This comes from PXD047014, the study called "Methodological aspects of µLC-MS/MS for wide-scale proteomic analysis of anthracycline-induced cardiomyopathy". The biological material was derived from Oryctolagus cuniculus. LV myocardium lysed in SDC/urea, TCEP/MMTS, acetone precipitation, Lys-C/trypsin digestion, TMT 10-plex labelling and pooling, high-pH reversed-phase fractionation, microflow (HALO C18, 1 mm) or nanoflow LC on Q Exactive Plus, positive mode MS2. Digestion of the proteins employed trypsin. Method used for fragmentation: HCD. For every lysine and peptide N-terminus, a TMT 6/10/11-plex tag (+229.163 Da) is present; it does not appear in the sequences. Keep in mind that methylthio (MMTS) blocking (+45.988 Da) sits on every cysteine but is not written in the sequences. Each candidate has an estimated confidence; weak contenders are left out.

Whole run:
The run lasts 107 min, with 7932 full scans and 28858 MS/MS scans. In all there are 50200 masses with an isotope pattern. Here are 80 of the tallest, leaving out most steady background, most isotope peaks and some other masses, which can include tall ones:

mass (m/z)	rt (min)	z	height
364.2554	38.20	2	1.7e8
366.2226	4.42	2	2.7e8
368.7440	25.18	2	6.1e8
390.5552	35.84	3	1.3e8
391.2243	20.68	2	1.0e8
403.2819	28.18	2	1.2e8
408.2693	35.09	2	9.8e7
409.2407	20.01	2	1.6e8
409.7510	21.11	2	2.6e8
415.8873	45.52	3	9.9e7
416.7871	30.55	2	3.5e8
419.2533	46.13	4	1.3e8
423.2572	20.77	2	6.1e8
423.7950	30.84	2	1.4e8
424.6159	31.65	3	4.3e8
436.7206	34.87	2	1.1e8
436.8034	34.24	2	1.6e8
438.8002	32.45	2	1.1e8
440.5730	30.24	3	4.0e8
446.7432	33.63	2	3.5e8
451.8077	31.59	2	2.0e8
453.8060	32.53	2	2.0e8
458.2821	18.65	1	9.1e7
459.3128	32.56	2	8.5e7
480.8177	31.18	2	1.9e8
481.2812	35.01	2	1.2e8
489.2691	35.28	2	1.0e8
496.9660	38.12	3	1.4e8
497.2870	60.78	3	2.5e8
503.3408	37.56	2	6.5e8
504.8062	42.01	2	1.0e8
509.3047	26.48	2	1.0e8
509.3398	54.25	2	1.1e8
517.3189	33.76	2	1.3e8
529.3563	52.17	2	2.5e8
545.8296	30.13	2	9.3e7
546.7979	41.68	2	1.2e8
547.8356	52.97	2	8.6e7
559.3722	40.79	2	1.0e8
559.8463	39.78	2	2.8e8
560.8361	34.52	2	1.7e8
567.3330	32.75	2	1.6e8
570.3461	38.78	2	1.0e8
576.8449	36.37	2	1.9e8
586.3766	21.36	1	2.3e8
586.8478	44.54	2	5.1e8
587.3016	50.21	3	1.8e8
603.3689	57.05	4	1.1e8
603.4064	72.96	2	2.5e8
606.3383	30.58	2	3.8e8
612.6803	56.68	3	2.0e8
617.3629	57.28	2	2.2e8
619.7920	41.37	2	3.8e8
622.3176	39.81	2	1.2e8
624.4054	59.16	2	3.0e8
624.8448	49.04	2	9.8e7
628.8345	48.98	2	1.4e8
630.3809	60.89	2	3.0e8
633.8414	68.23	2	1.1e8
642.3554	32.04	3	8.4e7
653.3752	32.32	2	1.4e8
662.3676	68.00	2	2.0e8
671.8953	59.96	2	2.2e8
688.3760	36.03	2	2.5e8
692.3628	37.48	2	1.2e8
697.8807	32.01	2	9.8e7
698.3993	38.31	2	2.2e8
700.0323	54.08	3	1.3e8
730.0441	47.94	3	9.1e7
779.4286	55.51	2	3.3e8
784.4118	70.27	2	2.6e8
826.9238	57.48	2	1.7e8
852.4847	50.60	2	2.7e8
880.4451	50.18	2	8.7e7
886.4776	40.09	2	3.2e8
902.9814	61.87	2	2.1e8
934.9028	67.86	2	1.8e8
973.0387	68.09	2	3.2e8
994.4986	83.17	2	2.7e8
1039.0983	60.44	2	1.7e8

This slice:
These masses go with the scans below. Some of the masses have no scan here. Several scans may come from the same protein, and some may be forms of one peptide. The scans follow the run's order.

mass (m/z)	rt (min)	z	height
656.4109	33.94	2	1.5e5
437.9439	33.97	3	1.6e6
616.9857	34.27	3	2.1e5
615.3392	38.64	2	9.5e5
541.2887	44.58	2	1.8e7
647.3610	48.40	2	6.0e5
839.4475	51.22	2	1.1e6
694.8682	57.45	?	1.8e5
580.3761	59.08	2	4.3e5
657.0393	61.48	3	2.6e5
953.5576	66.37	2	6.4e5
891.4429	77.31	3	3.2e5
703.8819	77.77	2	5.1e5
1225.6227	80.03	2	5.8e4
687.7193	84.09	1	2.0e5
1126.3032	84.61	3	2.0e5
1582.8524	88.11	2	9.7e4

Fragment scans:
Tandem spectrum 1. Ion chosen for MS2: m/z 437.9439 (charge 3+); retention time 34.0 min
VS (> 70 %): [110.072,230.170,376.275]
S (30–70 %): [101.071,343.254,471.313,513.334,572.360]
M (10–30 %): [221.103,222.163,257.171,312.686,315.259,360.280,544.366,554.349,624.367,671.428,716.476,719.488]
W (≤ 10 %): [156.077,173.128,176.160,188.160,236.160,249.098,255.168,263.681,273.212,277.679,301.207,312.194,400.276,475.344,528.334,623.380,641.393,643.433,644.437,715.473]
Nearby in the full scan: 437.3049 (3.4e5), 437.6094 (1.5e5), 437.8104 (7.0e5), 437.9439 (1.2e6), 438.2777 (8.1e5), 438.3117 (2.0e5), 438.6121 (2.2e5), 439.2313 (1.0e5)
Fragment assignments: 101.071 (immonium Q); 110.072 (immonium H); 230.170 (whole tag); 257.171 (y2(2+)); 312.686 (y3-NH3(2+)); 315.259 (a1); 343.254 (b1); 376.275 (y1); 471.313 (b2); 513.334 (y2); 544.366 (a3); 554.349 (b3-H2O); 572.360 (b3); 623.380 (y3-H2O); 624.367 (y3-NH3); 641.393 (y3); 643.433 (a4); 671.428 (b4)
Candidate peptides:
- IQTVQHK (confident, 99%)
From: KAT8 regulatory NSL complex subunit 1 like (KANSL1L, G1SRD2)

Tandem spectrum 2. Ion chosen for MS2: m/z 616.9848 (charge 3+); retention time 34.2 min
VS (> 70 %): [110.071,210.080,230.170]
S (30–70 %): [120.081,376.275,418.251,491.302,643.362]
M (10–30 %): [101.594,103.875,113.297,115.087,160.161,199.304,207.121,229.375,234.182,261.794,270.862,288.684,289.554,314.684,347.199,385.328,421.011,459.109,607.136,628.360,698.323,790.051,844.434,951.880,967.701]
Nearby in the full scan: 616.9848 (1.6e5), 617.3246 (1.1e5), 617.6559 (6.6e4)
Fragment assignments: 110.071 (immonium H); 120.081 (immonium F); 230.170 (whole tag); 314.684 (y3(2+)); 376.275 (y1); 418.251 (b2); 491.302 (y2); 628.360 (y3); 643.362 (b4); 844.434 (y5)
Candidate peptides:
- STPQSQFSEHDK (leaning, 70%)
From: Zona occludens protein 1 (TJP1, A0A5F9DLU2), if the peptide is right

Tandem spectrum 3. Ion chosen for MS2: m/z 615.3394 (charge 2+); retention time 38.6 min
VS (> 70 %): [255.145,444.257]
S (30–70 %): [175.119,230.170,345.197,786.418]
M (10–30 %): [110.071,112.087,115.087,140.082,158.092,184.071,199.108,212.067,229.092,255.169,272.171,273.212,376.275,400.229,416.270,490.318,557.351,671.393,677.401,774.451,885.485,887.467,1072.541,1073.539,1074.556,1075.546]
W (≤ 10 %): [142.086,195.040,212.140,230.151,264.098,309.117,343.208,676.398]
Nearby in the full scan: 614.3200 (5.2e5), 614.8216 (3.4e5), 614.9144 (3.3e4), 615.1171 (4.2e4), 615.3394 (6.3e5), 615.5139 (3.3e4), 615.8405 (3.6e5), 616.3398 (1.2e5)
Fragment assignments: 112.087 (immonium R-NH3); 158.092 (y1-NH3); 175.119 (y1); 230.170 (whole tag); 255.145 (y2-NH3); 272.171 (y2); 343.208 (y3); 345.197 (b1); 416.270 (a2); 557.351 (b3); 671.393 (b4); 786.418 (b5); 885.485 (y8); 887.467 (b6)
Candidate peptides:
- DVLNDTAPR (confident, 98%)
From: Glutamine--tRNA ligase (QARS1, G1SN68)

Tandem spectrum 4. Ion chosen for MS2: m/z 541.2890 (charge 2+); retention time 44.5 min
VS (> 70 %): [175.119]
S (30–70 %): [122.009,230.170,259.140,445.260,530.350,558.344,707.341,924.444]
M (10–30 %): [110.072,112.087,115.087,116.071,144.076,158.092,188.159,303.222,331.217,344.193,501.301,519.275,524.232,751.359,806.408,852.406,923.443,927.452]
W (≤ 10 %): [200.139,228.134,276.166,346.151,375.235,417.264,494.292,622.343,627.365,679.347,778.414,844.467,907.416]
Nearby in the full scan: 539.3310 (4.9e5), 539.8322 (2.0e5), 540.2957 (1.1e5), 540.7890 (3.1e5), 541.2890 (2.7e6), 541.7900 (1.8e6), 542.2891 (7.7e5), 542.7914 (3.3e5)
Fragment assignments: 112.087 (immonium R-NH3); 158.092 (y1-NH3); 175.119 (y1); 200.139 (internal-NI-CO); 228.134 (internal-NI); 230.170 (whole tag); 259.140 (y2-NH3); 276.166 (y2); 303.222 (a1); 331.217 (b1); 375.235 (y3); 417.264 (a2); 445.260 (b2); 524.232 (y4); 530.350 (a3); 558.344 (b3); 679.347 (a4); 707.341 (b4); 751.359 (y6); 778.414 (a5); 806.408 (b5)
Candidate peptides:
- TNICVTR (confident, 99%)
From: KAT8 regulatory NSL complex subunit 1 like (KANSL1L, G1SRD2)

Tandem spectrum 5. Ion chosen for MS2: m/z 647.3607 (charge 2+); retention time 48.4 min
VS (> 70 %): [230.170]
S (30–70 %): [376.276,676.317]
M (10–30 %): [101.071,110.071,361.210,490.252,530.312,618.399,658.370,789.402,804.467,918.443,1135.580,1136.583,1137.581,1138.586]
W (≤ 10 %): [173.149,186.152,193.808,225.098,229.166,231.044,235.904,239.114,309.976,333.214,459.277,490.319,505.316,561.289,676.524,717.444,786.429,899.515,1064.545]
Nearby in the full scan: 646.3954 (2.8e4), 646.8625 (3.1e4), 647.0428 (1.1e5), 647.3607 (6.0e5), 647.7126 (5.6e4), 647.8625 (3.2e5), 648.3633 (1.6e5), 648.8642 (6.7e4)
Fragment assignments: 230.170 (whole tag); 333.214 (a1); 361.210 (b1); 376.276 (y1); 490.252 (b2); 505.316 (y2); 561.289 (b3); 618.399 (y3); 676.317 (b4); 789.402 (b5); 804.467 (y5); 918.443 (b6)
Candidate peptides:
- MEADLEK (confident, 99%)
From: Glutamine--tRNA ligase (QARS1, G1SN68)

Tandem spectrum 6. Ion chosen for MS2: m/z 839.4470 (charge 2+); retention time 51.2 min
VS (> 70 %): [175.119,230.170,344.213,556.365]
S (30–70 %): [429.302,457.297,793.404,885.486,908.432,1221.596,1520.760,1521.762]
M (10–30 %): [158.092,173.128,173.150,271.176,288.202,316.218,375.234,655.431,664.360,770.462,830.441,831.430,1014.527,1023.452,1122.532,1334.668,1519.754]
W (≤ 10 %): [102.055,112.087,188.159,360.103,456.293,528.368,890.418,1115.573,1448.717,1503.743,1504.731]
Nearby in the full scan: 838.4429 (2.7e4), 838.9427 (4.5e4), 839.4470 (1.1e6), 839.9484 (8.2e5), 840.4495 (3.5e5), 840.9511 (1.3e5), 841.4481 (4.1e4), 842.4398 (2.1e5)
Fragment assignments: 102.055 (immonium E); 112.087 (immonium R-NH3); 158.092 (y1-NH3); 175.119 (y1); 230.170 (whole tag); 271.176 (y2-NH3); 288.202 (y2); 316.218 (a1); 344.213 (b1); 360.103 (internal-DDE); 375.234 (y3); 429.302 (a2); 457.297 (b2); 528.368 (a3); 556.365 (b3); 655.431 (b4); 664.360 (y6); 770.462 (b5); 793.404 (y7); 830.441 (parent-H2O(2+)); 885.486 (b6); 890.418 (y8-H2O); 908.432 (y8); 1014.527 (b7); 1023.452 (y9); 1115.573 (b8); 1122.532 (y10); 1221.596 (y11); 1334.668 (y12)
Candidate peptides:
- NLVVDDETTSSLR (confident, 99%)
From: Collagen alpha-1(XIV) chain (COL14A1, G1T933)

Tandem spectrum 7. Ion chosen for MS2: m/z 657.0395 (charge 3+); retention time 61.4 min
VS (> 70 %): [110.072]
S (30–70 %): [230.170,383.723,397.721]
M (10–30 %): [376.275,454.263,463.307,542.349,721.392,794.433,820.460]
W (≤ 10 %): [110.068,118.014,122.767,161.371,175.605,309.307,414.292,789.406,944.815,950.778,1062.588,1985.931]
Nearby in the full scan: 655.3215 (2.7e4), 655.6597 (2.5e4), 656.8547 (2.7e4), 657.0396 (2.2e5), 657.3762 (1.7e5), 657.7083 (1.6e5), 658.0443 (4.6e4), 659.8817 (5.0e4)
Fragment assignments: 110.072 (immonium H); 230.170 (whole tag); 376.275 (y1); 397.721 (b5(2+)); 414.292 (b2); 454.263 (b6(2+)); 463.307 (y2); 542.349 (b3); 721.392 (y4); 794.433 (b5); 820.460 (y5); 1062.588 (y7)
Candidate peptides:
- AIQDHLLEVEESK (confident, 99%)
From: Nucleoprotein TPR (TPR, G1T2Y5)

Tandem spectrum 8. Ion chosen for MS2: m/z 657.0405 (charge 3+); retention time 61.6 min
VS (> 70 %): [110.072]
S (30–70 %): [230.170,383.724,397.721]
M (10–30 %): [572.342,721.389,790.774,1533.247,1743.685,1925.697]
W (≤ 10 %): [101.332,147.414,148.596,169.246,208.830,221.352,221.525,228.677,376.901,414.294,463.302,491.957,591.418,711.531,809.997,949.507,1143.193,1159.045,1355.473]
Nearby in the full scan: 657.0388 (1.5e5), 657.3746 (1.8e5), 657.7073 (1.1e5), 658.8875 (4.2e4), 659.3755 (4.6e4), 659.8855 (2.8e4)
Same precursor as scan 7 and at about the same time. The peaks in common include that scan's b2, b5(2+), y2 and y4.
Fragment assignments: 110.072 (immonium H); 230.170 (whole tag); 397.721 (b5(2+)); 414.294 (b2); 463.302 (y2); 721.389 (y4); 949.507 (y6)
Candidate peptides:
- AIQDHLLEVEESK (fairly confident, 90%)
From: Nucleoprotein TPR (TPR, G1T2Y5)

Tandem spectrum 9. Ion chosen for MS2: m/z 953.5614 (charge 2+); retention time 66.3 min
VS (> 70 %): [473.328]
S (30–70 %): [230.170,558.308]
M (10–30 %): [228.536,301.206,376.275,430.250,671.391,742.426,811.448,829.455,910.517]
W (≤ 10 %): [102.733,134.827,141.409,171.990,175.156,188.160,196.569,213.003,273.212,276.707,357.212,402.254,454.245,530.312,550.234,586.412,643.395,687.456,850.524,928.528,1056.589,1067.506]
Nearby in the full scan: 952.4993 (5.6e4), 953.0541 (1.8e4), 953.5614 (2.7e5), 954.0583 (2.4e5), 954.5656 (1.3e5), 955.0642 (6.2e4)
Fragment assignments: 230.170 (whole tag); 273.212 (a1); 301.206 (b1); 376.275 (y1); 402.254 (a2); 430.250 (b2); 473.328 (y2); 530.312 (a3); 558.308 (b3); 586.412 (y3); 643.395 (a4); 671.391 (b4); 687.456 (y4); 742.426 (b5); 811.448 (b6-H2O); 829.455 (b6); 850.524 (y5); 910.517 (b7-H2O); 928.528 (b7); 1056.589 (b8)
Candidate peptides:
- AEQLASVQYTLPK (confident, 99%)
From: Zona occludens protein 1 (TJP1, A0A5F9DLU2)

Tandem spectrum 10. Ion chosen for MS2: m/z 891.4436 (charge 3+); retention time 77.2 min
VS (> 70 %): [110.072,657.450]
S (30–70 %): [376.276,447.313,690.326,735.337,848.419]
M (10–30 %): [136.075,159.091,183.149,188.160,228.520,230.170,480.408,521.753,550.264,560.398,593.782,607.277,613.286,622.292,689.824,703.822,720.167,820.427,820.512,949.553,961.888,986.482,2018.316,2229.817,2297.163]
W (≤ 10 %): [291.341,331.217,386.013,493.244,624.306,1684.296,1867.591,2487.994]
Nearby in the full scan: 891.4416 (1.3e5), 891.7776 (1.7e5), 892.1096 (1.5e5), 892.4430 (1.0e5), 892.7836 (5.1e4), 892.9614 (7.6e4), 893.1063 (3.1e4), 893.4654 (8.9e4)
Fragment assignments: 110.072 (immonium H); 136.075 (immonium Y); 159.091 (immonium W); 230.170 (whole tag); 331.217 (a1); 376.276 (y1); 447.313 (y2); 493.244 (b6(2+)); 521.753 (b7(2+)); 550.264 (b8(2+)); 560.398 (y3); 593.782 (b9(2+)); 607.277 (b3); 613.286 (b10-H2O(2+)); 622.292 (b10(2+)); 657.450 (y4); 703.822 (b11(2+)); 735.337 (b4); 820.427 (a5); 820.512 (y5); 848.419 (b5); 949.553 (y6)
Candidate peptides:
- ECVQLHGGSGYMWEYPIAK (confident, 99%)
From: KAT8 regulatory NSL complex subunit 1 like (KANSL1L, G1SRD2)

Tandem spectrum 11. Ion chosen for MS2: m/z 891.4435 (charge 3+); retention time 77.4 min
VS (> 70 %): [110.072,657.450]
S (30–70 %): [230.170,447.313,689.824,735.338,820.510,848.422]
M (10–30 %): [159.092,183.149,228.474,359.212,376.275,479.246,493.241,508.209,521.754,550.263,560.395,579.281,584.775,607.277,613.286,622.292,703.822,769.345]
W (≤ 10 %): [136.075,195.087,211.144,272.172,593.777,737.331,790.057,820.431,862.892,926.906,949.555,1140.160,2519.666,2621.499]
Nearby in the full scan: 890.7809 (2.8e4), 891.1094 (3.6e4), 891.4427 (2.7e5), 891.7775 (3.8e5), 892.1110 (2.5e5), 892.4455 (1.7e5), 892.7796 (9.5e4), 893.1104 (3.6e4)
The same precursor as scan 10 and at about the same time. The peaks in common include scan 10's b10(2+), b11(2+), y1, y2, y3, y4, y5 and y6.
Fragment assignments: 110.072 (immonium H); 136.075 (immonium Y); 159.092 (immonium W); 183.149 (internal-PI-CO); 195.087 (internal-HG); 211.144 (internal-PI); 230.170 (whole tag); 359.212 (b1); 376.275 (y1); 447.313 (y2); 493.241 (b6(2+)); 508.209 (b2); 521.754 (b7(2+)); 550.263 (b8(2+)); 560.395 (y3); 579.281 (a3); 584.775 (b9-H2O(2+)); 593.777 (b9(2+)); 607.277 (b3); 613.286 (b10-H2O(2+)); 622.292 (b10(2+)); 657.450 (y4); 703.822 (b11(2+)); 735.338 (b4); 769.345 (b12(2+)); 820.431 (a5); 820.510 (y5); 848.422 (b5); 926.906 (b14(2+)); 949.555 (y6)
Candidate peptides:
- ECVQLHGGSGYMWEYPIAK (confident, 99%)
From: KAT8 regulatory NSL complex subunit 1 like (KANSL1L, G1SRD2)

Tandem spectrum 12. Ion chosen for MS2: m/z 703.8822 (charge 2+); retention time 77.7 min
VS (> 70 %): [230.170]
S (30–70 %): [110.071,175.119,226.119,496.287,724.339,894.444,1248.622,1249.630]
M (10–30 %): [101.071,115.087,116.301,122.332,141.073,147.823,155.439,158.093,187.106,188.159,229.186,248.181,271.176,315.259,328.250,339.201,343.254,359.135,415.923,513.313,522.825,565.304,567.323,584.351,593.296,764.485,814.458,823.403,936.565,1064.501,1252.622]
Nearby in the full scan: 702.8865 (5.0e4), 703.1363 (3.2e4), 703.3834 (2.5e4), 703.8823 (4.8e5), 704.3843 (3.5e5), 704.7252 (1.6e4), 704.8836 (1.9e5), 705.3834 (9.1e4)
Fragment assignments: 101.071 (immonium Q); 158.093 (y1-NH3); 175.119 (y1); 226.119 (internal-PQ); 230.170 (whole tag); 271.176 (y2-NH3); 315.259 (a1); 339.201 (internal-PQL); 343.254 (b1); 496.287 (y4-NH3); 513.313 (y4); 565.304 (a3); 567.323 (y5-NH3); 584.351 (y5); 593.296 (b3); 724.339 (b4); 814.458 (y7); 823.403 (b5); 894.444 (b6); 1064.501 (y9)
Candidate peptides:
- LCTMVAPQLR (confident, 99%)
From: Coiled-coil domain containing 13 (HHATL, A0A5F9CHT8)

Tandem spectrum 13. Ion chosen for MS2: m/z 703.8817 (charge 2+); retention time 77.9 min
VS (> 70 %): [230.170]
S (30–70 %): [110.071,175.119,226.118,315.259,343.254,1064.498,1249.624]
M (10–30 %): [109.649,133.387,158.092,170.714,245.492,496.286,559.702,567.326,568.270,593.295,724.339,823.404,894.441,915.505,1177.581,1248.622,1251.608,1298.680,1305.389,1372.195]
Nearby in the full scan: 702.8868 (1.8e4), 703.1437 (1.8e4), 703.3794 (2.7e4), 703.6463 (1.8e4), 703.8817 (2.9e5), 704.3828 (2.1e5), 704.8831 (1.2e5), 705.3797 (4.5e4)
The same precursor as scan 12 and at about the same time. Recurring here: that scan's b1, b3, b4, b5, b6, y1 and y9.
Fragment assignments: 158.092 (y1-NH3); 175.119 (y1); 226.118 (internal-PQ); 230.170 (whole tag); 315.259 (a1); 343.254 (b1); 496.286 (y4-NH3); 567.326 (y5-NH3); 593.295 (b3); 724.339 (b4); 823.404 (b5); 894.441 (b6); 915.505 (y8); 1064.498 (y9)
Candidate peptides:
- LCTMVAPQLR (confident, 99%)
From: Coiled-coil domain containing 13 (HHATL, A0A5F9CHT8)

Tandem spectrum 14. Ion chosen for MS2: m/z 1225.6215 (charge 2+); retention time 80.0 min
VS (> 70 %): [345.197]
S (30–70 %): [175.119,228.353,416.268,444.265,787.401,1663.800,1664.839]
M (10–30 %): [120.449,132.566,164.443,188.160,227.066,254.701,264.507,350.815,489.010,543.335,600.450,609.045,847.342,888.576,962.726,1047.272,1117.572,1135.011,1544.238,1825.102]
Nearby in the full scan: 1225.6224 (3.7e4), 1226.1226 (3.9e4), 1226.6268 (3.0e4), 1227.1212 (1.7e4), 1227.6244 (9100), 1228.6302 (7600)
Fragment assignments: 175.119 (y1); 345.197 (b1); 444.265 (b2); 543.335 (b3); 787.401 (b5)
Candidate peptides:
- DVVEN[Deamidated]GETASQTLSLMEQLR (fairly confident, 85%)
From: Glutamine--tRNA ligase (QARS1, G1SN68)

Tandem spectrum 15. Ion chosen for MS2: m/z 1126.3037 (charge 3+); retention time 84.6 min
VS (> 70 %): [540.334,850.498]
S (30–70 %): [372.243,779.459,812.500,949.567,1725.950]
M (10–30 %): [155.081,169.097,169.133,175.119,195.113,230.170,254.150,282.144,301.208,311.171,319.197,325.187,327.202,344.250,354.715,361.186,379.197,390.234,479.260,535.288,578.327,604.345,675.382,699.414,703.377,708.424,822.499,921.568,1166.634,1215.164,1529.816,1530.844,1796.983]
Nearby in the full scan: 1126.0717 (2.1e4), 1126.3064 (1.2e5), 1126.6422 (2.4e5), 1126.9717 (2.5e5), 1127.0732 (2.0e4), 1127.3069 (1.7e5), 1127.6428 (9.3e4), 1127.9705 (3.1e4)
Fragment assignments: 155.081 (internal-PG); 169.097 (internal-AP); 175.119 (y1); 195.113 (internal-PP); 230.170 (whole tag); 254.150 (internal-PGV); 282.144 (internal-PPS); 301.208 (b1); 311.171 (internal-APAA); 325.187 (internal-PGVA); 344.250 (a2); 372.243 (b2); 379.197 (internal-PPPS); 479.260 (internal-PAPAAA); 535.288 (internal-PPSPGV); 540.334 (b4); 699.414 (y6); 708.424 (b6); 779.459 (b7); 812.500 (y7); 822.499 (a8); 850.498 (b8); 921.568 (a9); 949.567 (b9); 1725.950 (y16); 1796.983 (y17)
Candidate peptides:
- AAPAPAAAVPPPSPGVAPVPTGVFTDIPISNIR (fairly confident, 90%)
From: Acetyltransferase component of pyruvate dehydrogenase complex (DLAT, G1T9S4)

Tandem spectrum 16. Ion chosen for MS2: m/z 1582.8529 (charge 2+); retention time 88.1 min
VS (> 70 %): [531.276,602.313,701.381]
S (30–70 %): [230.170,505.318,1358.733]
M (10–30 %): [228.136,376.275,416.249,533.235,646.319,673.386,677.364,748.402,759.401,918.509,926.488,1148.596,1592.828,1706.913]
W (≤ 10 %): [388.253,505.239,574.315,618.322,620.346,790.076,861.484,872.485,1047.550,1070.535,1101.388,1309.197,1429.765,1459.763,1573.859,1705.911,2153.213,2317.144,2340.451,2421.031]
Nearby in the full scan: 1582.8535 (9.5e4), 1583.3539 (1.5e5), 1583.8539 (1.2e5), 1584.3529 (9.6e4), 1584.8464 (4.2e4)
Fragment assignments: 230.170 (whole tag); 376.275 (y1); 388.253 (a1); 416.249 (b1); 505.318 (y2); 531.276 (b2); 533.235 (internal-PGASGY); 574.315 (a3); 602.313 (b3); 620.346 (y3); 673.386 (a4); 677.364 (y4); 701.381 (b4); 748.402 (y5); 861.484 (y6); 918.509 (y7); 926.488 (b7); 1047.550 (y8); 1070.535 (b9); 1148.596 (y9); 1309.197 (y24-NH3(2+)); 1358.733 (y11); 1429.765 (y12); 1459.763 (b12); 1592.828 (y13); 1705.911 (y14); 1706.913 (y14 iso1)
Candidate peptides:
- WDAVPGASGYLILYAPLTEGLAGDEK (confident, 99%)
From: Collagen alpha-1(XIV) chain (COL14A1, G1T933)

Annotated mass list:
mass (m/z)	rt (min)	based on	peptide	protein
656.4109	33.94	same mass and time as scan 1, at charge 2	IQTVQHK	KANSL1L
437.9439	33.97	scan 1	IQTVQHK	KANSL1L
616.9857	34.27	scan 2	STPQSQFSEHDK (uncertain)	TJP1, if the peptide is right
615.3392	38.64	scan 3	DVLNDTAPR	QARS1
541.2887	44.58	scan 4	TNICVTR	KANSL1L
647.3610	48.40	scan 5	MEADLEK	QARS1
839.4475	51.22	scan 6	NLVVDDETTSSLR	COL14A1
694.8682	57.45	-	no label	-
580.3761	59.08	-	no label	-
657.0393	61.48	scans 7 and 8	AIQDHLLEVEESK	TPR
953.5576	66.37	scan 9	AEQLASVQYTLPK	TJP1
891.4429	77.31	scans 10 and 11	ECVQLHGGSGYMWEYPIAK	KANSL1L
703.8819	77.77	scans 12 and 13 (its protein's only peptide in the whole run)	LCTMVAPQLR	HHATL (rests on one peptide)
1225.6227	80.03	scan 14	DVVEN[Deamidated]GETASQTLSLMEQLR	QARS1
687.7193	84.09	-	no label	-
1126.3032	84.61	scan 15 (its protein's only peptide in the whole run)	AAPAPAAAVPPPSPGVAPVPTGVFTDIPISNIR	DLAT (rests on one peptide)
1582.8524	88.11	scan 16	WDAVPGASGYLILYAPLTEGLAGDEK	COL14A1

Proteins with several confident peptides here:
- Scans 1, 4, 10 and 11: 3 peptides of KAT8 regulatory NSL complex subunit 1 like (KANSL1L, G1SRD2). These scans cover residues 293-299, 305-311 and 348-366 of its 396 residues.
- Scans 3, 5 and 14: 3 peptides of Glutamine--tRNA ligase (QARS1, G1SN68). These scans cover residues 181-187, 206-225 and 559-567 of its 775 residues.
- Scans 6 and 16: 2 peptides of Collagen alpha-1(XIV) chain (COL14A1, G1T933). These scans cover residues 463-488 and 740-752 of its 1796 residues.